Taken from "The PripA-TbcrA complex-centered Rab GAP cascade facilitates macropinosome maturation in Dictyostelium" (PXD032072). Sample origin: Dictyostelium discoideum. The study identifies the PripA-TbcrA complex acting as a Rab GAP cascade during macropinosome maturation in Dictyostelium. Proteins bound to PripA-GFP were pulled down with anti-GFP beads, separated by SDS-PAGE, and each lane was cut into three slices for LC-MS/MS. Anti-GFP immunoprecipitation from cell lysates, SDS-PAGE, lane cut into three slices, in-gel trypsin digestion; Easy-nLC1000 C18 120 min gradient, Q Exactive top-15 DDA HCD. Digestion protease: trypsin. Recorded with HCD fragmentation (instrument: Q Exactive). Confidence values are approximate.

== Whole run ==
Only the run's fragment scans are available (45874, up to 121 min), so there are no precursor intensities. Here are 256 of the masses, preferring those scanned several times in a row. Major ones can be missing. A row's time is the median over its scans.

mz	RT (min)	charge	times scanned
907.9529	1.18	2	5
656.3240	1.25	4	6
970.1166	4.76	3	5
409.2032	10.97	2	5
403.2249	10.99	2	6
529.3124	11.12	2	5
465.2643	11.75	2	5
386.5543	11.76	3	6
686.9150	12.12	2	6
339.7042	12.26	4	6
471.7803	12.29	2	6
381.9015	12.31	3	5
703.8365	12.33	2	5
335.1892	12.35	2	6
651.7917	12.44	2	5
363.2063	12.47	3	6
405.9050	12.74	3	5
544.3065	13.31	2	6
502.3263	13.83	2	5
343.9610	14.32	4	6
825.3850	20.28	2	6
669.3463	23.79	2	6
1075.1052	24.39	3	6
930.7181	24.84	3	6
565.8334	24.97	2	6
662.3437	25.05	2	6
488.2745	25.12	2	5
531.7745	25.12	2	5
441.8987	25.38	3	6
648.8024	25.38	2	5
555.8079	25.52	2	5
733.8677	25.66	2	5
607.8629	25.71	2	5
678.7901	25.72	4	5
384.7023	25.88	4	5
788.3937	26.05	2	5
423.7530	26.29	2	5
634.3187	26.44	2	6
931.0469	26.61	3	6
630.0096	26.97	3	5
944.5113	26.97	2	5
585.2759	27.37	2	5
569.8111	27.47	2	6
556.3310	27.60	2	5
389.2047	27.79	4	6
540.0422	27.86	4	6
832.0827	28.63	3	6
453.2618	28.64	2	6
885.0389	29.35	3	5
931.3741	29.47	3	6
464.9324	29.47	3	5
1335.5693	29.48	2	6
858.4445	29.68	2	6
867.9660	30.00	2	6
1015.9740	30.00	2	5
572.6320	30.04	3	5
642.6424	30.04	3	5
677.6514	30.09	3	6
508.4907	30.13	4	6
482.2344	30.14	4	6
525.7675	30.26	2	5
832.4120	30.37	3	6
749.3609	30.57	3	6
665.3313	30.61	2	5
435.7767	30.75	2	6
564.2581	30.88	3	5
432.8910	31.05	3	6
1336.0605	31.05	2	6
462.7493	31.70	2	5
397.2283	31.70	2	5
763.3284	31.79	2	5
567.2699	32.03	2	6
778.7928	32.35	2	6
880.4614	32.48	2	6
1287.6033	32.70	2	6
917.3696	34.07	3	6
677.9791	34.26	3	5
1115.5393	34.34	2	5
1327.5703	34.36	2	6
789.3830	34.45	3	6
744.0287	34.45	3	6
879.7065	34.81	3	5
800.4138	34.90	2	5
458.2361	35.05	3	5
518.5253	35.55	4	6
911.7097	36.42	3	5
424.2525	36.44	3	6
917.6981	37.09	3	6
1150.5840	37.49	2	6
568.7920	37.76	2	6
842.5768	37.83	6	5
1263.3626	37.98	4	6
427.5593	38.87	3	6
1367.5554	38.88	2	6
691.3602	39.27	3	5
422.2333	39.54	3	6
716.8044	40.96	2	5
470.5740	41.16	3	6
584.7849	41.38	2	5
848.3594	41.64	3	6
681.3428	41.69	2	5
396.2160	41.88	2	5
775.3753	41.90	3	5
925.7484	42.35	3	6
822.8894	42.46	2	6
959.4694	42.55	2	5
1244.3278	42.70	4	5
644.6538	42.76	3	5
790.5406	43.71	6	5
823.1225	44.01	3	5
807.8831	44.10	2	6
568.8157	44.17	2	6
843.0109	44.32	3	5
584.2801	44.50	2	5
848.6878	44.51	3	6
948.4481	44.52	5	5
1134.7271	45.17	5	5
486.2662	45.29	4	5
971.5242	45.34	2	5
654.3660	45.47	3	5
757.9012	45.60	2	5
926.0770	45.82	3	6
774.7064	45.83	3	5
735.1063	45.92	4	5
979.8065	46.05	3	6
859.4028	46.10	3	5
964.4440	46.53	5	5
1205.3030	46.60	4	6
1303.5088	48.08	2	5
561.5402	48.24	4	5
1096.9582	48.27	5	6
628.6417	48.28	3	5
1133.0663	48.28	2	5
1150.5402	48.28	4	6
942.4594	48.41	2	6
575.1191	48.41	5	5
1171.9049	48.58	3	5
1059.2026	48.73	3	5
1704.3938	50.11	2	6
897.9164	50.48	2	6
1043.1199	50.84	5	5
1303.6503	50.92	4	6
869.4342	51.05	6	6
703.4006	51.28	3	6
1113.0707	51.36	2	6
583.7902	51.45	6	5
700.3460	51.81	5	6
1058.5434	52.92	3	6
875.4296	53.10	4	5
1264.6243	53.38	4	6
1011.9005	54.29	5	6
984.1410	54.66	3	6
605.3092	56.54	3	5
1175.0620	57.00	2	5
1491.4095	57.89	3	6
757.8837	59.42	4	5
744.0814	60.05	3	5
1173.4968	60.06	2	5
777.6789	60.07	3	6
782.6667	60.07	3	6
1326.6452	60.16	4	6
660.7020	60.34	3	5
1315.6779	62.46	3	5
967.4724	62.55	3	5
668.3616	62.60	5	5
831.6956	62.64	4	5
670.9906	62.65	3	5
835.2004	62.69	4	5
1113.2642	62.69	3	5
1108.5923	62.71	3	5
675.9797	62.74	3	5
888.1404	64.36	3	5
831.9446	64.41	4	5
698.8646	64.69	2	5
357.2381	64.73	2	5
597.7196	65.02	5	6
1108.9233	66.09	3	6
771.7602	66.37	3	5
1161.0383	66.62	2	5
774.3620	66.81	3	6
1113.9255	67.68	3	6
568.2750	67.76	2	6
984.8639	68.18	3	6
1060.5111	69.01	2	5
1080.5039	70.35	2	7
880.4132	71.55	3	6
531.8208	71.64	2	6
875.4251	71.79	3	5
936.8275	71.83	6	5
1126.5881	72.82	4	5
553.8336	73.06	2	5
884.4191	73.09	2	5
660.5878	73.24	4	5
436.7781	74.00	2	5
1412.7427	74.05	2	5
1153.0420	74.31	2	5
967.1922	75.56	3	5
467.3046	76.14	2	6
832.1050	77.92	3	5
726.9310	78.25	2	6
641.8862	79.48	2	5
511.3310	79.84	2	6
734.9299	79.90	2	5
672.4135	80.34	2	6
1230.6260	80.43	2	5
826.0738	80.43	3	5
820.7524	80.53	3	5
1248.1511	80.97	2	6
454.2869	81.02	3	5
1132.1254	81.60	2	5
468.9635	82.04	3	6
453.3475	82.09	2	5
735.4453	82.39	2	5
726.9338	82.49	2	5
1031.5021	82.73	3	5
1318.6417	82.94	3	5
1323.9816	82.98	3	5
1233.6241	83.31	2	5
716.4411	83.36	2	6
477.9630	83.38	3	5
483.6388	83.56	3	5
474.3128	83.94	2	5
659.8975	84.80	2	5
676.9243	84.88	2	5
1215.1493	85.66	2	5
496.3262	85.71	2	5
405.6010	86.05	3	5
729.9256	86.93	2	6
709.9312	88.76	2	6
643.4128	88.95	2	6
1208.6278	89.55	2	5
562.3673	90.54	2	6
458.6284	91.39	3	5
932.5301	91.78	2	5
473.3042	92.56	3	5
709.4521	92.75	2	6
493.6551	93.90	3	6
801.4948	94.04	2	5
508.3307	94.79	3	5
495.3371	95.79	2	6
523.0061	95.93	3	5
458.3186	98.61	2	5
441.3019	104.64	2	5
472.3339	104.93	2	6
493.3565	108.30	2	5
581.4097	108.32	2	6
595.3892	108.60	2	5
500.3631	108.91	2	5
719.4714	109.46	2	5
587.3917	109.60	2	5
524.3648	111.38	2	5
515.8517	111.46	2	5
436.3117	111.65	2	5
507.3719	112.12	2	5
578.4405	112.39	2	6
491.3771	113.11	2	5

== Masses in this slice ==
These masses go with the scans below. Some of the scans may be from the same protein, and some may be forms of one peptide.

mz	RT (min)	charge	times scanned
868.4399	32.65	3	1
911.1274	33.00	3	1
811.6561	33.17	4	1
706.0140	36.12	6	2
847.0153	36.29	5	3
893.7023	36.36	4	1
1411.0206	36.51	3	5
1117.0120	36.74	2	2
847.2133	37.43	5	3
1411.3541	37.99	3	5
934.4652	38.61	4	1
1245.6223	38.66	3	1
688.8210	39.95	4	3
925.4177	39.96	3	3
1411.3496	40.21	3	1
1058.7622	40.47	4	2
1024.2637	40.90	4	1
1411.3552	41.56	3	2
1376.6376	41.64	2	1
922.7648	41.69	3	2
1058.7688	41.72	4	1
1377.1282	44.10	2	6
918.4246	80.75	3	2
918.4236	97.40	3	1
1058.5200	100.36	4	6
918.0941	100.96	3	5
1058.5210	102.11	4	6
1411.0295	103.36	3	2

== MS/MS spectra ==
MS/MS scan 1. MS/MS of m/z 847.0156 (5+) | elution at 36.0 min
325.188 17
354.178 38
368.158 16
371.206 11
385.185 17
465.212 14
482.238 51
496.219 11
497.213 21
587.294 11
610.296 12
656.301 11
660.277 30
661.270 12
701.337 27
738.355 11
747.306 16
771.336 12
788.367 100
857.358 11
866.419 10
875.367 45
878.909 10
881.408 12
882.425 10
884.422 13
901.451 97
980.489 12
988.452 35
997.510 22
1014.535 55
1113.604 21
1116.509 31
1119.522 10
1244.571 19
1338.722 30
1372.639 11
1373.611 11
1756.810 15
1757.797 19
Assignment: HGSTNYSQLQQQQQQPQQQPQQQSSPQVIISNNNSPR
Confidence in the match: fairly high
What each peak is:
- int PQV, 325.188
- int QQP, 354.178
- int QQQ, 385.185
- int QQQP, 482.238
- b5, 497.213
- y5, 587.294
- int PQQQSS, 656.301
- b6, 660.277
- y6, 701.337
- b7, 747.306
- y7-NH3, 771.336
- y7, 788.367
- b8-H2O, 857.358
- b8, 875.367
- b15++, 878.909
- y8-NH3, 884.422
- y8, 901.451
- b9, 988.452
- y18++, 997.510
- y9, 1014.535
- y10, 1113.604
- b10, 1116.509
- b19++, 1119.522
- b11, 1244.571
- y12, 1338.722
- b12, 1372.639
- b15, 1756.810

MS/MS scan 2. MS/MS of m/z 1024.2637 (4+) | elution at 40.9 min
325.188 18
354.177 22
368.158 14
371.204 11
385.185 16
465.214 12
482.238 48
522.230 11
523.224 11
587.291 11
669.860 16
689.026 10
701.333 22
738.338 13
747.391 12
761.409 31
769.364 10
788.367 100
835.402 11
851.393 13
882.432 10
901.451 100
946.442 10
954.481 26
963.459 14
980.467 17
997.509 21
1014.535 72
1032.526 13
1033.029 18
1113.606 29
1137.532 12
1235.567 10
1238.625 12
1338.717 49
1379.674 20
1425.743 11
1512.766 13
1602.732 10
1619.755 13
Against scan 1, this peptide measures about 137.02 Da lighter. The peaks in common include that scan's y5, y6, y7, y8, y9, y10, y12 and y18++.
Assignment: GSTNYSQLQQQQQQPQQQPQQQSSPQVIISNNNSPR
Confidence in the match: fairly high
What each peak is:
- int PQV, 325.188
- int QQP, 354.177
- int QQQ, 385.185
- int QQQP, 482.238
- y5, 587.291
- y12++, 669.860
- y6, 701.333
- y7, 788.367
- b8, 851.393
- y8, 901.451
- y18++, 997.509
- y9, 1014.535
- y10, 1113.606
- b11, 1235.567
- y12, 1338.717
- y13, 1425.743
- y14, 1512.766
- b14-NH3, 1602.732
- b14, 1619.755

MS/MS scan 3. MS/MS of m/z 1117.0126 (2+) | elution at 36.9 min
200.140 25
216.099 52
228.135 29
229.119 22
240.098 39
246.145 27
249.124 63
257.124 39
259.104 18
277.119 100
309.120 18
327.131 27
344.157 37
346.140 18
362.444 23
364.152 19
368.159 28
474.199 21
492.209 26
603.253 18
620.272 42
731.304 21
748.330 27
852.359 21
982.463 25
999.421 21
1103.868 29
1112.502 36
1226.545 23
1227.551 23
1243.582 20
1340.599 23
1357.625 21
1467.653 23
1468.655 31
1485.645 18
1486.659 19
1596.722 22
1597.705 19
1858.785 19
Assignment: FESQQQQNNFHNNGSNINL
Confidence in the match: high
What each peak is:
- int SQ, 216.099
- y2-H2O, 228.135
- y2-NH3, 229.119
- y2, 246.145
- a2, 249.124
- int QQ, 257.124
- b2-H2O, 259.104
- b2, 277.119
- int SQQ, 344.157
- b3-H2O, 346.140
- b3, 364.152
- b4-H2O, 474.199
- b4, 492.209
- b5-NH3, 603.253
- b5, 620.272
- b6-NH3, 731.304
- b6, 748.330
- y9, 982.463
- y10-NH3, 1112.502
- y11-NH3, 1226.545
- y11-NH3 iso1, 1227.551
- y11, 1243.582
- y12-NH3, 1340.599
- y12, 1357.625
- y13-H2O, 1467.653
- y13-NH3, 1468.655
- y14-NH3, 1596.722

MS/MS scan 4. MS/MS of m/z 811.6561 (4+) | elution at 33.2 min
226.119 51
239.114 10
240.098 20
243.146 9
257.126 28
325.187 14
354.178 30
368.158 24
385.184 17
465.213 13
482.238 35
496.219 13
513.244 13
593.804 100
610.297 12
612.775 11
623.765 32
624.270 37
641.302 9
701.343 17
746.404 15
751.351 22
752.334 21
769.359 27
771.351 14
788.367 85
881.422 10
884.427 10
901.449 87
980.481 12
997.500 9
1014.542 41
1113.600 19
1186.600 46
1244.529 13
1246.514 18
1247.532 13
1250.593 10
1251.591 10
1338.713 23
Relative to scan 2, the neutral mass is about 850.43 Da lighter. Recurring here: scan 2's y6, y7, y8, y9, y10, y12 and y18++.
Assignment: QQQQQQPQQQPQQQSSPQVIISNNNSPR
Confidence in the match: fairly high
What each peak is:
- int QP, 226.119
- b2-H2O, 239.114
- b2-NH3, 240.098
- b2, 257.126
- int PQV, 325.187
- int QQP, 354.178
- b3-NH3, 368.158
- b3, 385.184
- int QQQP, 482.238
- b4-NH3, 496.219
- b4, 513.244
- b5-NH3, 624.270
- b5, 641.302
- y6, 701.343
- b6-H2O, 751.351
- b6-NH3, 752.334
- b6, 769.359
- y7-NH3, 771.351
- y7, 788.367
- y8-NH3, 884.427
- y8, 901.449
- y18++, 997.500
- y9, 1014.542
- y10, 1113.600
- b10, 1250.593
- b10 iso1, 1251.591
- y12, 1338.713

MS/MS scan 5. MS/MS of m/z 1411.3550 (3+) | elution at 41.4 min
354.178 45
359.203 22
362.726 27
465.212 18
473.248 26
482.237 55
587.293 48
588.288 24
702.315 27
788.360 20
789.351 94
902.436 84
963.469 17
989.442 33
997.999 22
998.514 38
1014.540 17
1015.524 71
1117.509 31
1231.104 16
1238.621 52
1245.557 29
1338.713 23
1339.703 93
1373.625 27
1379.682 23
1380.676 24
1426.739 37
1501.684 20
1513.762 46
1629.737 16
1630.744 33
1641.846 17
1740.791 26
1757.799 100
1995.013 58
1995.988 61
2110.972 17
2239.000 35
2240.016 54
Against scan 1, the neutral mass is about 1.00 Da heavier. Shared peaks include that scan's y5. Moved by the same mass, divided by the ion's charge: scan 1's y7 to 789.351, y8 to 902.436, y9 to 1015.524, y12 to 1339.703, y18++ to 997.999.
Assignment: HGSTNYSQLQQQQQQPQQQPQQQSSPQVIISN(+0.98)NNSPR
Confidence in the match: medium
Runners-up: HGSTNYSQLQQQQQQPQQQPQQQSSPQVIISNN(+0.98)NSPR (very low)
What each peak is (first sequence):
- int QQP, 354.178
- y3, 359.203
- y4, 473.248
- int QQQP, 482.237
- y5, 587.293
- y6, 702.315
- y7, 789.351
- y8, 902.436
- y18++, 997.999
- y9, 1015.524
- y22++, 1238.621
- y12, 1339.703
- y13, 1426.739
- y14, 1513.762
- y15, 1641.846
- y18, 1995.013

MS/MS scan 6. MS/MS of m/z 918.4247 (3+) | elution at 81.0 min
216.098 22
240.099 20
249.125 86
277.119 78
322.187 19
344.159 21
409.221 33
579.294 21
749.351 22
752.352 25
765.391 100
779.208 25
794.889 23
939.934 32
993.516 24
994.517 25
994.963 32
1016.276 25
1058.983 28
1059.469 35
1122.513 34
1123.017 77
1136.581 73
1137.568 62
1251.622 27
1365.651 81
Assignment: FESQQQQNNFHNN(+0.98)GSNINLESFR
Confidence in the match: medium
Runners-up: FESQQQQNNFHNNGSN(+0.98)INLESFR (very low)
What each peak is (first sequence):
- int SQ, 216.098
- a2, 249.125
- b2, 277.119
- y2, 322.187
- int SQQ, 344.159
- y3, 409.221
- y6, 765.391
- y17-NH3++, 994.963
- y18-NH3++, 1058.983
- y19-H2O++, 1122.513
- y19-NH3++, 1123.017
- y10, 1136.581
- y12, 1365.651

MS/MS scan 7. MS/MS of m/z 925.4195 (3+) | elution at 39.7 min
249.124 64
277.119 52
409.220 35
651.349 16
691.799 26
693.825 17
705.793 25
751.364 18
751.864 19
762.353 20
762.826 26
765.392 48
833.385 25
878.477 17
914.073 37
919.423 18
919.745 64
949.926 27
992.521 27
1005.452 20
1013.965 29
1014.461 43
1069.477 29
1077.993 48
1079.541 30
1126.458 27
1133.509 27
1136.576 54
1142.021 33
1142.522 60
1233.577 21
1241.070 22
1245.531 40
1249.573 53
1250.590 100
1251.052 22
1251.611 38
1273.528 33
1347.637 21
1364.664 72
Assignment: none found

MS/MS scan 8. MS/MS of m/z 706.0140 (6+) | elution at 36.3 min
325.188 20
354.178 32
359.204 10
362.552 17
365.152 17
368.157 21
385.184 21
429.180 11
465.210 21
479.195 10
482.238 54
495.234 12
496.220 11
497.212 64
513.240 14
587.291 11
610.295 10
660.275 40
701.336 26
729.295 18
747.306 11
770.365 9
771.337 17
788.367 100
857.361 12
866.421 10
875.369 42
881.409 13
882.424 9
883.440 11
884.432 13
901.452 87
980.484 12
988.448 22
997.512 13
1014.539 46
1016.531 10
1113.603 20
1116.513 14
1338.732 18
The same neutral mass as scan 1, in a different charge state and at about the same time. Shared peaks include scan 1's y5, y6, y7, y8, y9, y10, y12 and y18++.
Assignment: HGSTNYSQLQQQQQQPQQQPQQQSSPQVIISNNNSPR
Confidence in the match: fairly high
What each peak is:
- int PQV, 325.188
- int QQP, 354.178
- y3, 359.204
- b4-H2O, 365.152
- int QQQ, 385.184
- b8-H2O++, 429.180
- b5-H2O, 479.195
- int QQQP, 482.238
- b5, 497.212
- int QQQQ, 513.240
- y5, 587.291
- b6, 660.275
- y6, 701.336
- b7-H2O, 729.295
- b7, 747.306
- y7-H2O, 770.365
- y7-NH3, 771.337
- y7, 788.367
- b8-H2O, 857.361
- b8, 875.369
- y8-H2O, 883.440
- y8-NH3, 884.432
- y8, 901.452
- b9, 988.448
- y18++, 997.512
- y9, 1014.539
- y10, 1113.603
- b10, 1116.513
- y12, 1338.732

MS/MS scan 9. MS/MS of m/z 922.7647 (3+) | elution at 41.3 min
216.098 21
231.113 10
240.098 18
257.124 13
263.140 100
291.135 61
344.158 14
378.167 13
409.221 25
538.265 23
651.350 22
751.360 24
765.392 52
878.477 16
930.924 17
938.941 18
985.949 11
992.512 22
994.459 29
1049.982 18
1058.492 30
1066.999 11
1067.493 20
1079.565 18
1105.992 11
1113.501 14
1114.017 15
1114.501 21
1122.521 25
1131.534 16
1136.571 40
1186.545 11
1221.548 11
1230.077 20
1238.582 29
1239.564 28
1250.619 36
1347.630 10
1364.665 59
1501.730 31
Assignment: FE(+14.02)SQQQQNNFHNNGSNINLESFR
Confidence in the match: fairly high
What each peak is:
- int SQ, 216.098
- int QQ, 257.124
- a2, 263.140
- b2, 291.135
- int SQQ, 344.158
- b3, 378.167
- y3, 409.221
- y4, 538.265
- y5, 651.350
- y13++, 751.360
- y6, 765.392
- y7, 878.477
- y16++, 938.941
- y8, 992.512
- y17-NH3++, 994.459
- y18-NH3++, 1058.492
- y18++, 1066.999
- y18++ iso1, 1067.493
- y9, 1079.565
- y19-NH3++, 1122.521
- y10, 1136.571
- y20-NH3++, 1186.545
- y21-NH3++, 1230.077
- y21++, 1238.582
- y11, 1250.619
- y12-NH3, 1347.630
- y12, 1364.665
- y13, 1501.730

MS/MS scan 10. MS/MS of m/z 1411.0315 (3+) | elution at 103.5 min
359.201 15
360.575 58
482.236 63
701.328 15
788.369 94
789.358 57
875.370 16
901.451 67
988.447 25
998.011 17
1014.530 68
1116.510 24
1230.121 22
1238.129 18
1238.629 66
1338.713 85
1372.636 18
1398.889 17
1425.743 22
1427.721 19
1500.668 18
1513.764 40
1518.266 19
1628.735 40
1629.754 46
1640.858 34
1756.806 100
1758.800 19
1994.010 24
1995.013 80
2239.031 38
The same neutral mass as scan 1, at another charge, but 67 min later. Recurring here: that scan's b10, b12, b15, y6, y7, y8, y9 and y12.
Assignment: HGSTNYSQLQQQQQQPQQQPQQQSSPQVIISNNNSPR
Confidence in the match: fairly high
What each peak is:
- y3, 359.201
- int QQQP, 482.236
- y6, 701.328
- y7, 788.369
- b8, 875.370
- y8, 901.451
- b9, 988.447
- y9, 1014.530
- b10, 1116.510
- y22++, 1238.129
- y12, 1338.713
- b12, 1372.636
- y13, 1425.743
- b13, 1500.668
- b14, 1628.735
- y15, 1640.858
- b15, 1756.806
- y18, 1994.010

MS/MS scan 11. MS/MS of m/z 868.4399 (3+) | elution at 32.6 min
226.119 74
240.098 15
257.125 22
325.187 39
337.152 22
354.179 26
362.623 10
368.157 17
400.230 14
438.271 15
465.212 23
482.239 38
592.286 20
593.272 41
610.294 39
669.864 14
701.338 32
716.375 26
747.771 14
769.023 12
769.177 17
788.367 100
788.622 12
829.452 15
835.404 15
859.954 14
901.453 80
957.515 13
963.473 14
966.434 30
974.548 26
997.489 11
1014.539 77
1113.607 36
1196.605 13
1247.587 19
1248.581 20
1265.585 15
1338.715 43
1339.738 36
Compared with scan 4, this peptide measures about 640.30 Da lighter. Shared peaks include that scan's y6, y7, y8, y9, y10 and y12. Moved by the same mass: scan 4's b10 to 610.294 (b5 here).
Assignment: QPQQQPQQQSSPQVIISNNNSPR
Confidence in the match: high
What each peak is:
- b2, 226.119
- int QQ, 257.125
- int PQV, 325.187
- b3-NH3, 337.152
- b3, 354.179
- int PQVI, 438.271
- b4-NH3, 465.212
- b4, 482.239
- b5-H2O, 592.286
- b5-NH3, 593.272
- b5, 610.294
- y12++, 669.864
- y6, 701.338
- y7, 788.367
- b7, 835.404
- y8, 901.453
- b8, 963.473
- y9, 1014.539
- y10, 1113.607
- b11-H2O, 1247.587
- b11-NH3, 1248.581
- b11, 1265.585
- y12, 1338.715

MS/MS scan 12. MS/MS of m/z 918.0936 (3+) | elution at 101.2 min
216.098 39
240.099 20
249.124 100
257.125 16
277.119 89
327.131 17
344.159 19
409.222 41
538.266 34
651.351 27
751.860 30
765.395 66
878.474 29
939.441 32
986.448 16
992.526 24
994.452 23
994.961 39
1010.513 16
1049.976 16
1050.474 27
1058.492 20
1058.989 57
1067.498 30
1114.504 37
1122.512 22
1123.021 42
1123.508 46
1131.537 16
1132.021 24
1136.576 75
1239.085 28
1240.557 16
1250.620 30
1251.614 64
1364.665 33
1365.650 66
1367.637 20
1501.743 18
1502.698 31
Relative to scan 9, the neutral mass is about 14.01 Da lighter. Recurring here: that scan's y4, y5, y6, y7, y8, y10, y11 and y12. Shifted by that mass: that scan's b2 to 277.119.
Assignment: FESQQQQNNFHNNGSNINLESFR
Confidence in the match: high
What each peak is:
- int SQ, 216.098
- a2, 249.124
- int QQ, 257.125
- b2, 277.119
- int SQQ, 344.159
- y3, 409.222
- y4, 538.266
- y5, 651.351
- y6, 765.395
- y7, 878.474
- y8, 992.526
- b17++, 994.452
- b17++ iso1, 994.961
- y18-NH3++, 1058.492
- y19-NH3++, 1122.512
- y19-NH3++ iso1, 1123.021
- y10, 1136.576
- y11, 1250.620
- y12, 1364.665

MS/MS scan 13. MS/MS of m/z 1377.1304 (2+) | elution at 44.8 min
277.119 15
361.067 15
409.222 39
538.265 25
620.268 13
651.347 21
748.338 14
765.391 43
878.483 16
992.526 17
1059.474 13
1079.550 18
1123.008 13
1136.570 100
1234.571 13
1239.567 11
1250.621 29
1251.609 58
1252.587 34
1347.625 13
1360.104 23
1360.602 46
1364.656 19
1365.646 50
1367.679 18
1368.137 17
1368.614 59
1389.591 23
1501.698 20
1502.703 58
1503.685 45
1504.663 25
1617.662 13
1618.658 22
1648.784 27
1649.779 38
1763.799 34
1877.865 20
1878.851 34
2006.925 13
Relative to scan 12, this peptide measures about 0.99 Da heavier. The peaks in common include that scan's b2, y3, y4, y5, y6, y7, y8 and y10. Shifted by that mass: scan 12's y11 to 1251.609, y12 to 1365.646.
Assignment: FESQQQQNNFHNN(+0.98)GSNINLESFR
Confidence in the match: fairly high
Runners-up: FESQQQQNN(+0.98)FHNNGSNINLESFR (very low)
What each peak is (first sequence):
- b2, 277.119
- y3, 409.222
- y4, 538.265
- b5, 620.268
- y5, 651.347
- b6, 748.338
- y6, 765.391
- y7, 878.483
- y8, 992.526
- y9, 1079.550
- y19-NH3++, 1123.008
- y10, 1136.570
- y11-NH3, 1234.571
- y11, 1251.609
- y12-H2O, 1347.625
- y12, 1365.646
- precursor-H2O++, 1368.137
- precursor-NH3++, 1368.614
- y13, 1502.703
- b13, 1617.662
- b13 iso1, 1618.658
- y14, 1649.779
- y15, 1763.799
- y16, 1877.865

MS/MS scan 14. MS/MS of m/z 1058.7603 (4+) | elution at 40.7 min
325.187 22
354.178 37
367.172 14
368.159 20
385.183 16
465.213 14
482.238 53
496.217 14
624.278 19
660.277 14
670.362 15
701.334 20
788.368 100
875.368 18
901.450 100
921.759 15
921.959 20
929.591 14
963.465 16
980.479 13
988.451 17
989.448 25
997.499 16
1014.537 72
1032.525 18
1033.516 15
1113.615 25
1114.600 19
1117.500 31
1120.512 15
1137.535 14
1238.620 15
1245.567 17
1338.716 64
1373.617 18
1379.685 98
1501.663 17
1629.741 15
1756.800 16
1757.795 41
Relative to scan 10, the neutral mass is about 0.94 Da heavier. The peaks in common include scan 10's b8, b9, y6, y7, y8, y9 and y12.
Assignment: HGSTNYSQLQ(+0.98)QQQQQPQQQPQQQSSPQVIISNNNSPR
Confidence in the match: medium
Runners-up: HGSTNYSQLQQ(+0.98)QQQQPQQQPQQQSSPQVIISNNNSPR (very low)
What each peak is (first sequence):
- int PQV, 325.187
- int QQP, 354.178
- int QQQ, 385.183
- int QQQP, 482.238
- b6, 660.277
- y6, 701.334
- y7, 788.368
- b8, 875.368
- y8, 901.450
- b9, 988.451
- y18++, 997.499
- y9, 1014.537
- y10, 1113.615
- b10, 1117.500
- b11, 1245.567
- y12, 1338.716
- b12, 1373.617
- b13, 1501.663
- b14, 1629.741
- b15, 1757.795

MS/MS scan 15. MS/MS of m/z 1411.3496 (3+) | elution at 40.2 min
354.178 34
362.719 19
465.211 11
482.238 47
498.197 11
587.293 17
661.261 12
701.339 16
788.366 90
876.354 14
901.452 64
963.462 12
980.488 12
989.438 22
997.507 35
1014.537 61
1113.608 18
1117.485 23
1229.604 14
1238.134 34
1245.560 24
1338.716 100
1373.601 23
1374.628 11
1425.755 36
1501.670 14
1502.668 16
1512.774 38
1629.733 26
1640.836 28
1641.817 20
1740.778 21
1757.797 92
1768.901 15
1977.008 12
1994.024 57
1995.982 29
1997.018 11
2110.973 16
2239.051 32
Compared with scan 10, the neutral mass is about 0.95 Da heavier. The peaks in common include scan 10's y7, y8, y9, y12, y13, y15, y18 and y22++. Moved by the same mass: that scan's b10 to 1117.485, b12 to 1373.601, b15 to 1757.797.
Assignment: HGSTN(+0.98)YSQLQQQQQQPQQQPQQQSSPQVIISNNNSPR
Confidence in the match: fairly high
What each peak is:
- int QQP, 354.178
- int QQQP, 482.238
- b5, 498.197
- y5, 587.293
- b6, 661.261
- y6, 701.339
- y7, 788.366
- b8, 876.354
- y8, 901.452
- b9, 989.438
- y18++, 997.507
- y9, 1014.537
- y10, 1113.608
- b10, 1117.485
- y22-NH3++, 1229.604
- y22++, 1238.134
- b11, 1245.560
- y12, 1338.716
- b12, 1373.601
- y13, 1425.755
- b13, 1501.670
- b13 iso1, 1502.668
- y14, 1512.774
- b14, 1629.733
- y15, 1640.836
- b15-NH3, 1740.778
- b15, 1757.797
- y16, 1768.901
- y18-NH3, 1977.008
- y18, 1994.024
- b18, 2110.973
- b19, 2239.051

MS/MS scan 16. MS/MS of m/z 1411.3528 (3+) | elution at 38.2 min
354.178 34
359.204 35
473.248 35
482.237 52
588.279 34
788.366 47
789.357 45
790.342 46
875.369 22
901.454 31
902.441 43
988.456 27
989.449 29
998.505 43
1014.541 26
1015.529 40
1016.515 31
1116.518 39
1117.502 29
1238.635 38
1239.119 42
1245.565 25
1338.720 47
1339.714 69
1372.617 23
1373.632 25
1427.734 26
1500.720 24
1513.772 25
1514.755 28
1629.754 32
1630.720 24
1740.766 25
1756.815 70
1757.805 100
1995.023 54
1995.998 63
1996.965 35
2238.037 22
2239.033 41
Compared with scan 10, the neutral mass is about 0.96 Da heavier. The peaks in common include scan 10's b8, b9, b10, b12, b15 and y3. Shifted by that mass, divided by the ion's charge: that scan's y22++ to 1238.635.
Assignment: HGSTNYSQLQQQQQQPQQQPQQQSSPQVIISNN(+0.98)NSPR
Confidence in the match: medium
Runners-up: HGSTNYSQLQQQQQQPQQQPQQQSSPQVIISNNN(+0.98)SPR (very low)
What each peak is (first sequence):
- int QQP, 354.178
- y3, 359.204
- y4, 473.248
- int QQQP, 482.237
- y5, 588.279
- y7, 789.357
- b8, 875.369
- y8, 902.441
- b9, 988.456
- y9-NH3, 998.505
- y9, 1015.529
- b10, 1116.518
- y22++, 1238.635
- y12, 1339.714
- b12, 1372.617
- b12 iso1, 1373.632
- b13, 1500.720
- y14, 1513.772
- b15, 1756.815
- b15 iso1, 1757.805
- y18, 1995.023
- b19, 2238.037
- b19 iso1, 2239.033

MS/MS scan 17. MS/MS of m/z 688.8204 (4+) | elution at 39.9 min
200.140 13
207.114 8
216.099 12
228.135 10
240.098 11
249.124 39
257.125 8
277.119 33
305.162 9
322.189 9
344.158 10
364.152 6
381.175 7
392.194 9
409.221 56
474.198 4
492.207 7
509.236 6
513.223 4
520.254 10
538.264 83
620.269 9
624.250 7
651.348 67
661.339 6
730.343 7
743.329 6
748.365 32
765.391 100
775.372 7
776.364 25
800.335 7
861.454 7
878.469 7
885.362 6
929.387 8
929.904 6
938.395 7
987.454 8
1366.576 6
Same neutral mass as scan 12, in a different charge state, but 61 min earlier. Shared peaks include that scan's b2, y3, y4, y5, y6 and y7.
Assignment: FESQQQQNNFHNNGSNINLESFR
Confidence in the match: fairly high
What each peak is:
- int NI-CO, 200.140
- int SQ, 216.099
- int NI, 228.135
- a2, 249.124
- int QQ, 257.125
- b2, 277.119
- y2-NH3, 305.162
- y2, 322.189
- int SQQ, 344.158
- b3, 364.152
- y3-NH3, 392.194
- y3, 409.221
- b4-H2O, 474.198
- b4, 492.207
- int NNFH, 513.223
- y4-H2O, 520.254
- y4, 538.264
- b5, 620.269
- y5, 651.348
- y6-NH3, 748.365
- y6, 765.391
- b13-NH3++, 800.335
- y7-NH3, 861.454
- y7, 878.469
- b16-NH3++, 929.387

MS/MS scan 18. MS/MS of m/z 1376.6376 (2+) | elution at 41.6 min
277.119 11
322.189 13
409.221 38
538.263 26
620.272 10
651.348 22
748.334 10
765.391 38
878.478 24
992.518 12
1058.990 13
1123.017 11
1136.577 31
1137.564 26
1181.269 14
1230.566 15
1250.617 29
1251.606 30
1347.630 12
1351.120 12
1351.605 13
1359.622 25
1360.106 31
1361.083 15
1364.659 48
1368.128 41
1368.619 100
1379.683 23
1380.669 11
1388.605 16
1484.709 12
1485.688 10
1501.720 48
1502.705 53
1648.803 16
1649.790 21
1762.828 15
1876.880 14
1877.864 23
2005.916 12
The same neutral mass as scan 12, in a different charge state, but 60 min earlier. Recurring here: scan 12's y4, y5, y6, y7, y8, y10, y11 and y12.
Assignment: FESQQQQNNFHNNGSNINLESFR
Confidence in the match: high
What each peak is:
- b2, 277.119
- y2, 322.189
- y3, 409.221
- y4, 538.263
- b5, 620.272
- y5, 651.348
- b6, 748.334
- y6, 765.391
- y7, 878.478
- y8, 992.518
- y10, 1136.577
- y11, 1250.617
- y12-NH3, 1347.630
- y12, 1364.659
- precursor-NH3++, 1368.128
- precursor-NH3++ iso1, 1368.619
- b11, 1388.605
- y13-NH3, 1484.709
- y13, 1501.720
- y14, 1648.803
- y15, 1762.828
- y16, 1876.880

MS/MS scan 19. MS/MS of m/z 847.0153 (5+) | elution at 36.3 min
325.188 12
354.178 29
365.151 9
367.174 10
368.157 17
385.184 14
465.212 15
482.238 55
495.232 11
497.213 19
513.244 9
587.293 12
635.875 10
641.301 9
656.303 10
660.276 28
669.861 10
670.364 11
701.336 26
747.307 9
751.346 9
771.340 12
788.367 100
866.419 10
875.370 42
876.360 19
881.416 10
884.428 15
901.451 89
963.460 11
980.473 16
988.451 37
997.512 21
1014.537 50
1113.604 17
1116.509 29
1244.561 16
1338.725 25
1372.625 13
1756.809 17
The same neutral mass as scan 8, at another charge and at about the same time. Recurring here: scan 8's y5, y6, y7, y8, y9, y10, y12 and y18++.
Assignment: HGSTNYSQLQQQQQQPQQQPQQQSSPQVIISNNNSPR
Confidence in the match: fairly high
What each peak is:
- int PQV, 325.188
- int QQP, 354.178
- int QQQ, 385.184
- int QQQP, 482.238
- b5, 497.213
- int QQQQ, 513.244
- y5, 587.293
- int PQQQSS, 656.303
- b6, 660.276
- y12++, 669.861
- y12++ iso1, 670.364
- y6, 701.336
- b7, 747.307
- y7-NH3, 771.340
- y7, 788.367
- b8, 875.370
- y8-NH3, 884.428
- y8, 901.451
- b9, 988.451
- y18++, 997.512
- y9, 1014.537
- y10, 1113.604
- b10, 1116.509
- b11, 1244.561
- y12, 1338.725
- b12, 1372.625
- b15, 1756.809

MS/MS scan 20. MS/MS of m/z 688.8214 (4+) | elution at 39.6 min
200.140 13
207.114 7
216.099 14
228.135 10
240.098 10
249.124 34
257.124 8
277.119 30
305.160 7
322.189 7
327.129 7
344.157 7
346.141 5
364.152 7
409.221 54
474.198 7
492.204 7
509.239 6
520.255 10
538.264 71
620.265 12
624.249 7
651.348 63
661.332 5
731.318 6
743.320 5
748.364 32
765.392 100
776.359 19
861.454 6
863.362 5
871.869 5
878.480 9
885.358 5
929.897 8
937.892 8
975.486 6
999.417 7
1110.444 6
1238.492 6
The same neutral mass as scan 12, in a different charge state, but 62 min earlier. Recurring here: scan 12's b2, y3, y4, y5, y6 and y7.
Assignment: FESQQQQNNFHNNGSNINLESFR
Confidence in the match: fairly high
What each peak is:
- int NI-CO, 200.140
- int SQ, 216.099
- int NI, 228.135
- a2, 249.124
- int QQ, 257.124
- b2, 277.119
- y2-NH3, 305.160
- y2, 322.189
- int SQQ, 344.157
- b3-H2O, 346.141
- b3, 364.152
- y3, 409.221
- b4-H2O, 474.198
- y4-H2O, 520.255
- y4, 538.264
- b5, 620.265
- y5, 651.348
- b12-NH3++, 743.320
- y6-NH3, 748.364
- y6, 765.392
- y7-NH3, 861.454
- b15-H2O++, 871.869
- y7, 878.480
- b16++, 937.892
- y8-NH3, 975.486

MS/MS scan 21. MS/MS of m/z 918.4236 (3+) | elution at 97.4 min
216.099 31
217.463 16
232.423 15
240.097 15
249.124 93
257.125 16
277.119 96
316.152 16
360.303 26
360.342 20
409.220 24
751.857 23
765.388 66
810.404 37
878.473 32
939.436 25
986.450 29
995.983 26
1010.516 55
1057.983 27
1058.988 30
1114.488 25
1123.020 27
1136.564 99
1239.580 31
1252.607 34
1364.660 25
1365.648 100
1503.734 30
The same neutral mass as scan 13, in a different charge state, but 53 min later. Shared peaks include that scan's b2, y3, y6, y7, y10 and y12.
Assignment: FESQQQQNNFHNN(+0.98)GSNINLESFR
Confidence in the match: medium
Runners-up: FESQQQQNNFHN(+0.98)NGSNINLESFR (very low)
What each peak is (first sequence):
- int SQ, 216.099
- a2, 249.124
- int QQ, 257.125
- b2, 277.119
- y3, 409.220
- y13++, 751.857
- y6, 765.388
- y7, 878.473
- y16++, 939.436
- y18-NH3++, 1058.988
- y19-NH3++, 1123.020
- y10, 1136.564
- y12, 1365.648

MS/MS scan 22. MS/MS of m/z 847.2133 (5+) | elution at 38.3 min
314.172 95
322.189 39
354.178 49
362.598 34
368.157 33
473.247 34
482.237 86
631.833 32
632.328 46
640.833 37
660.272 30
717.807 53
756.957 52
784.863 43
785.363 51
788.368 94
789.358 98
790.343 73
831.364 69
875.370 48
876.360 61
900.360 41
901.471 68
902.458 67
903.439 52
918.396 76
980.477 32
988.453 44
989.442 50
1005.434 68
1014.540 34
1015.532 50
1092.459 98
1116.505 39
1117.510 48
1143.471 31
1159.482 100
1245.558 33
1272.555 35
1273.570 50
Assignment: HGSTNYSQLQQ(+0.98)QQQQPQQQPQQQSSPQVIISNNNSPR
Confidence in the match: very low
Runners-up: HGSTNYSQLQ(+0.98)QQQQQPQQQPQQQSSPQVIISNNNSPR (very low)
What each peak is (first sequence):
- y4, 473.247
- b6, 660.272
- y7, 788.368
- b8, 875.370
- b9, 988.453
- y9, 1014.540
- b10, 1116.505
- b10 iso1, 1117.510
- b11, 1245.558

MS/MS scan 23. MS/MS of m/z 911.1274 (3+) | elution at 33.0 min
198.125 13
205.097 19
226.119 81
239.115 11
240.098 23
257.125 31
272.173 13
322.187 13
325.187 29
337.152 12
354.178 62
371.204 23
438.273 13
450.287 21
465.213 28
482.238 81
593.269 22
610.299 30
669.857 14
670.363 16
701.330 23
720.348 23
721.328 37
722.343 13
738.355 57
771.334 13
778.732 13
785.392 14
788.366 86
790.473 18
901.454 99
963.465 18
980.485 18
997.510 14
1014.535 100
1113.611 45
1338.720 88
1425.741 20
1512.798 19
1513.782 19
Relative to scan 11, this peptide measures about 128.06 Da heavier. Recurring here: scan 11's y6, y7, y8, y9, y10, y12 and y12++. Moved by the same mass: that scan's b2 to 354.178 (b3 here), b3 to 482.238 (b4 here), b4 to 610.299 (b5 here), b5 to 738.355 (b6 here), b7 to 963.465 (b8 here).
Assignment: QQPQQQPQQQSSPQVIISNNNSPR
Confidence in the match: high
What each peak is:
- int QP-CO, 198.125
- int QP, 226.119
- b2-H2O, 239.115
- b2-NH3, 240.098
- b2, 257.125
- y2, 272.173
- int PQV, 325.187
- b3-NH3, 337.152
- b3, 354.178
- int PQVI, 438.273
- b4-NH3, 465.213
- b4, 482.238
- b5-NH3, 593.269
- b5, 610.299
- y12++, 669.857
- y12++ iso1, 670.363
- y6, 701.330
- b6-H2O, 720.348
- b6-NH3, 721.328
- b6, 738.355
- y7-NH3, 771.334
- y7, 788.366
- y8, 901.454
- b8, 963.465
- y18++, 997.510
- y9, 1014.535
- y10, 1113.611
- y12, 1338.720
- y13, 1425.741
- y14, 1512.798

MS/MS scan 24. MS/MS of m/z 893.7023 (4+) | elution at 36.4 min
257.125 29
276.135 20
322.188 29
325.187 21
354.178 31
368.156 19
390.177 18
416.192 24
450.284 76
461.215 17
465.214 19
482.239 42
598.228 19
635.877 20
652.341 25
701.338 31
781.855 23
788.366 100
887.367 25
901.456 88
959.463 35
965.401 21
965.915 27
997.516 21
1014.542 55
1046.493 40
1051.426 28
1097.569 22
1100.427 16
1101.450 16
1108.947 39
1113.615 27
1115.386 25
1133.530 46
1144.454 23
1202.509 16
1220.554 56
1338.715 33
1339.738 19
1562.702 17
Relative to scan 4, this peptide measures about 328.18 Da heavier. Recurring here: that scan's y6, y7, y8, y9, y10, y12 and y18++.
Assignment: SQLQQQQQQPQQQPQQQSSPQVIISNNNSPR
Confidence in the match: low
What each peak is:
- int PQV, 325.187
- int QQP, 354.178
- int QQQP, 482.239
- y6, 701.338
- y7, 788.366
- y8, 901.456
- y18++, 997.516
- y9, 1014.542
- y10, 1113.615
- y12, 1338.715

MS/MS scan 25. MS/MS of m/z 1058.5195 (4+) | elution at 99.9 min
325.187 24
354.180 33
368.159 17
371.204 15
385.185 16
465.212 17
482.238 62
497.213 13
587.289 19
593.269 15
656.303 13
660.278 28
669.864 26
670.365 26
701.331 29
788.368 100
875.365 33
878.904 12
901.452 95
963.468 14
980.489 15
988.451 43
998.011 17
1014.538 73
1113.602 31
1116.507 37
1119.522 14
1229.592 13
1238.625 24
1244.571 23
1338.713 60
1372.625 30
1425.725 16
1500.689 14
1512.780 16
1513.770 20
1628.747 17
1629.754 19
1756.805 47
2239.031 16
The same neutral mass as scan 1, at another charge, but 64 min later. Recurring here: scan 1's b19++, y5, y6, y7, y8, y9, y10 and y12.
Assignment: HGSTNYSQLQQQQQQPQQQPQQQSSPQVIISNNNSPR
Confidence in the match: high
What each peak is:
- int PQV, 325.187
- int QQP, 354.180
- int QQQ, 385.185
- int QQQP, 482.238
- b5, 497.213
- y5, 587.289
- int PQQQSS, 656.303
- b6, 660.278
- y12++, 669.864
- y12++ iso1, 670.365
- y6, 701.331
- y7, 788.368
- b8, 875.365
- b15++, 878.904
- y8, 901.452
- b9, 988.451
- y9, 1014.538
- y10, 1113.602
- b10, 1116.507
- b19++, 1119.522
- b11, 1244.571
- y12, 1338.713
- b12, 1372.625
- b13, 1500.689
- y14, 1512.780
- b14, 1628.747
- b14 iso1, 1629.754
- b15, 1756.805

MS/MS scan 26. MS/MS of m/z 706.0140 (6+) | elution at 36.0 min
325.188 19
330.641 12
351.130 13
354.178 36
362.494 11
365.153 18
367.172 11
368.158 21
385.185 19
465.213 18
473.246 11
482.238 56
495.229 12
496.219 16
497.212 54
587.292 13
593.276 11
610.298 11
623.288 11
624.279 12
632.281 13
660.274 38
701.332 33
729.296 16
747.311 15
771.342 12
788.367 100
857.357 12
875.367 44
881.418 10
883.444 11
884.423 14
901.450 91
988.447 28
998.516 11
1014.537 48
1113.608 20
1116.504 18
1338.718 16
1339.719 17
The same precursor as scan 8 and at about the same time. Recurring here: scan 8's b10, y5, y6, y7, y8, y9, y10 and y12.
Assignment: HGSTNYSQLQQQQQQPQQQPQQQSSPQVIISNNNSPR
Confidence in the match: fairly high
What each peak is:
- int PQV, 325.188
- b6++, 330.641
- int QQP, 354.178
- int QQQ, 385.185
- y4, 473.246
- int QQQP, 482.238
- b5, 497.212
- y5, 587.292
- a6, 632.281
- b6, 660.274
- y6, 701.332
- b7-H2O, 729.296
- b7, 747.311
- y7-NH3, 771.342
- y7, 788.367
- b8-H2O, 857.357
- b8, 875.367
- y8-H2O, 883.444
- y8-NH3, 884.423
- y8, 901.450
- b9, 988.447
- y9, 1014.537
- y10, 1113.608
- b10, 1116.504
- y12, 1338.718
- y12 iso1, 1339.719

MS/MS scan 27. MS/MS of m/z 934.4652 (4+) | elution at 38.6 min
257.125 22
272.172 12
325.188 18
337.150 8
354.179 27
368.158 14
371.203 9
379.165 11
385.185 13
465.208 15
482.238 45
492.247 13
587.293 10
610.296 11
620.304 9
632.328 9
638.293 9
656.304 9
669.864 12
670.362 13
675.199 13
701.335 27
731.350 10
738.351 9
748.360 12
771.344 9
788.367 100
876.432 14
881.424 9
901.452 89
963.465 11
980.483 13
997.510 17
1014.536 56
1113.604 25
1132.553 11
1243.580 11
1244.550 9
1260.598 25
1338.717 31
Compared with scan 2, the neutral mass is about 359.19 Da lighter. Shared peaks include scan 2's y6, y7, y8, y9, y10, y12, y12++ and y18++.
Assignment: YSQLQQQQQQPQQQPQQQSSPQVIISNNNSPR
Confidence in the match: high
What each peak is:
- int QQ, 257.125
- y2, 272.172
- int PQV, 325.188
- int QQP, 354.179
- b3, 379.165
- int QQQ, 385.185
- int QQQP, 482.238
- b4, 492.247
- y5, 587.293
- b5, 620.304
- int PQQQSS, 656.304
- y12++, 669.864
- y12++ iso1, 670.362
- y6, 701.335
- b6, 748.360
- y7-NH3, 771.344
- y7, 788.367
- b7, 876.432
- y8, 901.452
- y18++, 997.510
- y9, 1014.536
- y10, 1113.604
- b9, 1132.553
- b10-NH3, 1243.580
- b10, 1260.598
- y12, 1338.717

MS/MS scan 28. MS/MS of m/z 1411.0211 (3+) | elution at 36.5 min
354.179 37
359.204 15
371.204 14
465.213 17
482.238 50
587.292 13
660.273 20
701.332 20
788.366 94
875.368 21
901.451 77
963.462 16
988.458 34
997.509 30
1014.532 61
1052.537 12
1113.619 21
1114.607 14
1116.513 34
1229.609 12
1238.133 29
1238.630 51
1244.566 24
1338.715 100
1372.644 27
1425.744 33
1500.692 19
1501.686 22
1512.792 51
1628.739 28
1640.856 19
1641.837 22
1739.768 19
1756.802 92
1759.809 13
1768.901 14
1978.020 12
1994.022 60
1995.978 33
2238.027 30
Same neutral mass as scan 1, at another charge. The peaks in common include that scan's y5, y6, y7, y8, y9, y10, y12 and y18++.
Assignment: HGSTNYSQLQQQQQQPQQQPQQQSSPQVIISNNNSPR
Confidence in the match: high
What each peak is:
- int QQP, 354.179
- y3, 359.204
- int QQQP, 482.238
- y5, 587.292
- b6, 660.273
- y6, 701.332
- y7, 788.366
- b8, 875.368
- y8, 901.451
- b9, 988.458
- y18++, 997.509
- y9, 1014.532
- y19-H2O++, 1052.537
- y10, 1113.619
- b10, 1116.513
- y22-NH3++, 1229.609
- y22++, 1238.133
- y22++ iso1, 1238.630
- b11, 1244.566
- y12, 1338.715
- b12, 1372.644
- y13, 1425.744
- b13, 1500.692
- b13 iso1, 1501.686
- y14, 1512.792
- b14, 1628.739
- y15, 1640.856
- b15-NH3, 1739.768
- b15, 1756.802
- y16, 1768.901
- y18, 1994.022
- b19, 2238.027

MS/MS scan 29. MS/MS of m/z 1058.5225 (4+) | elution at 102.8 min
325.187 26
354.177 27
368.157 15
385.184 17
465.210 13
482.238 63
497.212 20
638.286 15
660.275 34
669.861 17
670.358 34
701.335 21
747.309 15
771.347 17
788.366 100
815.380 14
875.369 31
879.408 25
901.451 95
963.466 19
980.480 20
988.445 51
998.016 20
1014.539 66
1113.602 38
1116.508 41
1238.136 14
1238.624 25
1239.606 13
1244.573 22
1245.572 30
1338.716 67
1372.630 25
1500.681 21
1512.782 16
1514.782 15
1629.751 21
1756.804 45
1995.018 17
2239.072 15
The same neutral mass as scan 10, in a different charge state. Recurring here: scan 10's b12, b13, b15, y6, y7, y8, y9 and y12.
Assignment: HGSTNYSQLQQQQQQPQQQPQQQSSPQVIISNNNSPR
Confidence in the match: fairly high
What each peak is:
- int PQV, 325.187
- int QQP, 354.177
- int QQQ, 385.184
- int QQQP, 482.238
- b5, 497.212
- b6, 660.275
- y12++, 669.861
- y6, 701.335
- b7, 747.309
- y7-NH3, 771.347
- y7, 788.366
- b8, 875.369
- y8, 901.451
- b9, 988.445
- y9, 1014.539
- y10, 1113.602
- b10, 1116.508
- b11, 1244.573
- b11 iso1, 1245.572
- y12, 1338.716
- b12, 1372.630
- b13, 1500.681
- y14, 1512.782
- b15, 1756.804

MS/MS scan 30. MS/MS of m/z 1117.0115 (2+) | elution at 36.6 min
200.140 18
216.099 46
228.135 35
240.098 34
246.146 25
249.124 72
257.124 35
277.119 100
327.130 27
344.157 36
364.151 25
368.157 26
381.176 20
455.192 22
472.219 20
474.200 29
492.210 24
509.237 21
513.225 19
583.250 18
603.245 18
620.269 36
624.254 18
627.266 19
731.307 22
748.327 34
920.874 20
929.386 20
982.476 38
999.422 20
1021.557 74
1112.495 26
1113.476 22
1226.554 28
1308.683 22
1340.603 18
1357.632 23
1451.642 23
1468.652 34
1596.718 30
Same precursor as scan 3 and at about the same time. Recurring here: scan 3's b2, b3, b4, b5, b6, y2, y9 and y12.
Assignment: FESQQQQNNFHNNGSNINL
Confidence in the match: fairly high
What each peak is:
- int SQ, 216.099
- y2-H2O, 228.135
- y2, 246.146
- a2, 249.124
- int QQ, 257.124
- b2, 277.119
- int SQQ, 344.157
- b3, 364.151
- int SQQQ, 472.219
- b4-H2O, 474.200
- b4, 492.210
- int NNFH, 513.225
- b5-NH3, 603.245
- b5, 620.269
- b6-NH3, 731.307
- b6, 748.327
- b16-NH3++, 929.386
- y9, 982.476
- y11-NH3, 1226.554
- y12-NH3, 1340.603
- y12, 1357.632
- y13-NH3, 1468.652
- y14-NH3, 1596.718

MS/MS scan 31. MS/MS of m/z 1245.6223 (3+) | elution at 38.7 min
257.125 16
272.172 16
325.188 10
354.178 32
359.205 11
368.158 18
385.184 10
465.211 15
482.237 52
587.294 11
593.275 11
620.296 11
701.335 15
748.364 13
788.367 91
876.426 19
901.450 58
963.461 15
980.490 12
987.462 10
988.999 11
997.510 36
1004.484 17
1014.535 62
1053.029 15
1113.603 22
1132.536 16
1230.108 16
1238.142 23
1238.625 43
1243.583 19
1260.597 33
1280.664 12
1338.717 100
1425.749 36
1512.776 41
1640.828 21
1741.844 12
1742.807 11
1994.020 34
Same neutral mass as scan 27, at another charge and at about the same time. Shared peaks include that scan's y5, y6, y7, y8, y9, y10, y12 and y18++.
Assignment: YSQLQQQQQQPQQQPQQQSSPQVIISNNNSPR
Confidence in the match: high
What each peak is:
- int QQ, 257.125
- y2, 272.172
- int PQV, 325.188
- int QQP, 354.178
- y3, 359.205
- int QQQ, 385.184
- int QQQP, 482.237
- y5, 587.294
- y6, 701.335
- b6, 748.364
- y7, 788.367
- b7, 876.426
- y8, 901.450
- b8-NH3, 987.462
- y18-NH3++, 988.999
- y18++, 997.510
- b8, 1004.484
- y9, 1014.535
- y19-NH3++, 1053.029
- y10, 1113.603
- b9, 1132.536
- b10-NH3, 1243.583
- b10, 1260.597
- y12, 1338.717
- y13, 1425.749
- y14, 1512.776
- y15, 1640.828
- b14, 1741.844
- y18, 1994.020

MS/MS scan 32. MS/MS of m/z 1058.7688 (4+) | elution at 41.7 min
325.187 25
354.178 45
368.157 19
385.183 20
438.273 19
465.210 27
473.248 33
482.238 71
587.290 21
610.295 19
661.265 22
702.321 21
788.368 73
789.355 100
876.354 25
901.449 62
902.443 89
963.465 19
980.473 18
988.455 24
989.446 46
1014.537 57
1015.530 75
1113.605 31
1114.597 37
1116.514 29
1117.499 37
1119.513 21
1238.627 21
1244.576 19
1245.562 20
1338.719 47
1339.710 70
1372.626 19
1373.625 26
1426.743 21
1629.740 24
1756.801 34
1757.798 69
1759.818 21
The same neutral mass as scan 15, at another charge, but 2 min later. Recurring here: scan 15's b14, b15, y5, y7, y8, y9, y10 and y12.
Assignment: HGSTN(+0.98)YSQLQQQQQQPQQQPQQQSSPQVIISNNNSPR
Confidence in the match: low
Runners-up: HGSTNYSQLQQQQQQPQQQPQQQSSPQVIISN(+0.98)NNSPR (very low)
What each peak is (first sequence):
- int PQV, 325.187
- int QQP, 354.178
- int QQQ, 385.183
- int PQVI, 438.273
- y4, 473.248
- int QQQP, 482.238
- y5, 587.290
- b6, 661.265
- y7, 788.368
- b8, 876.354
- y8, 901.449
- b9, 989.446
- y9, 1014.537
- y10, 1113.605
- b10, 1117.499
- b11, 1245.562
- y12, 1338.719
- b12, 1373.625
- b14, 1629.740
- b15, 1757.798

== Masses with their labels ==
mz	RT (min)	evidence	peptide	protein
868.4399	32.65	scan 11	QPQQQPQQQSSPQVIISNNNSPR	DDB_G0275795
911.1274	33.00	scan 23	QQPQQQPQQQSSPQVIISNNNSPR	DDB_G0275795
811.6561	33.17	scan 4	QQQQQQPQQQPQQQSSPQVIISNNNSPR	DDB_G0275795
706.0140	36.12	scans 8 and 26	HGSTNYSQLQQQQQQPQQQPQQQSSPQVIISNNNSPR	DDB_G0275795
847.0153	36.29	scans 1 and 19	HGSTNYSQLQQQQQQPQQQPQQQSSPQVIISNNNSPR	DDB_G0275795
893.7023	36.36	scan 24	SQLQQQQQQPQQQPQQQSSPQVIISNNNSPR (uncertain)	DDB_G0275795, if the peptide is right
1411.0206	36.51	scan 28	HGSTNYSQLQQQQQQPQQQPQQQSSPQVIISNNNSPR	DDB_G0275795
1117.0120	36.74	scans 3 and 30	FESQQQQNNFHNNGSNINL	DDB_G0275795
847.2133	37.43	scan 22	HGSTNYSQLQQ(+0.98)QQQQPQQQPQQQSSPQVIISNNNSPR (only a guess)	DDB_G0275795, if the peptide is right
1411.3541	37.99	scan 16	HGSTNYSQLQQQQQQPQQQPQQQSSPQVIISNN(+0.98)NSPR (site uncertain)	DDB_G0275795
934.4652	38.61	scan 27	YSQLQQQQQQPQQQPQQQSSPQVIISNNNSPR	DDB_G0275795
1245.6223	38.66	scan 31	YSQLQQQQQQPQQQPQQQSSPQVIISNNNSPR	DDB_G0275795
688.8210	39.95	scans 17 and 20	FESQQQQNNFHNNGSNINLESFR	DDB_G0275795
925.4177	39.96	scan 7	unlabelled	-
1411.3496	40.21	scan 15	HGSTN(+0.98)YSQLQQQQQQPQQQPQQQSSPQVIISNNNSPR	DDB_G0275795
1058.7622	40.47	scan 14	HGSTNYSQLQ(+0.98)QQQQQPQQQPQQQSSPQVIISNNNSPR (site uncertain)	DDB_G0275795
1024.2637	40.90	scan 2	GSTNYSQLQQQQQQPQQQPQQQSSPQVIISNNNSPR	DDB_G0275795
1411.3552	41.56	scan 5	HGSTNYSQLQQQQQQPQQQPQQQSSPQVIISN(+0.98)NNSPR (site uncertain)	DDB_G0275795
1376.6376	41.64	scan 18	FESQQQQNNFHNNGSNINLESFR	DDB_G0275795
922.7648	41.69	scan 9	FE(+14.02)SQQQQNNFHNNGSNINLESFR	DDB_G0275795
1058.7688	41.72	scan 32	HGSTN(+0.98)YSQLQQQQQQPQQQPQQQSSPQVIISNNNSPR (uncertain)	DDB_G0275795, if the peptide is right
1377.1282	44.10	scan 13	FESQQQQNNFHNN(+0.98)GSNINLESFR (site uncertain)	DDB_G0275795
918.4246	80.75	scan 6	FESQQQQNNFHNN(+0.98)GSNINLESFR (site uncertain)	DDB_G0275795
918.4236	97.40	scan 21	FESQQQQNNFHNN(+0.98)GSNINLESFR (site uncertain)	DDB_G0275795
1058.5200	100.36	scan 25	HGSTNYSQLQQQQQQPQQQPQQQSSPQVIISNNNSPR	DDB_G0275795
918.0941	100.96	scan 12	FESQQQQNNFHNNGSNINLESFR	DDB_G0275795
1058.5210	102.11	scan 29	HGSTNYSQLQQQQQQPQQQPQQQSSPQVIISNNNSPR	DDB_G0275795
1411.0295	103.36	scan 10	HGSTNYSQLQQQQQQPQQQPQQQSSPQVIISNNNSPR	DDB_G0275795

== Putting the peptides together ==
- Scans 1, 2, 3, 4, 5, 6, 8, 9, 10, 11, 12, 13, 14, 15, 16, 17, 18, 19, 20, 21, 23, 25, 26, 27, 28, 29, 30 and 31: 8 peptides of PH domain-containing protein DDB_G0275795 (DDB_G0275795, Q1ZXL0). These scans cover residues 423-482 of its 808 residues. Scans 22, 24 and 32 may belong here too.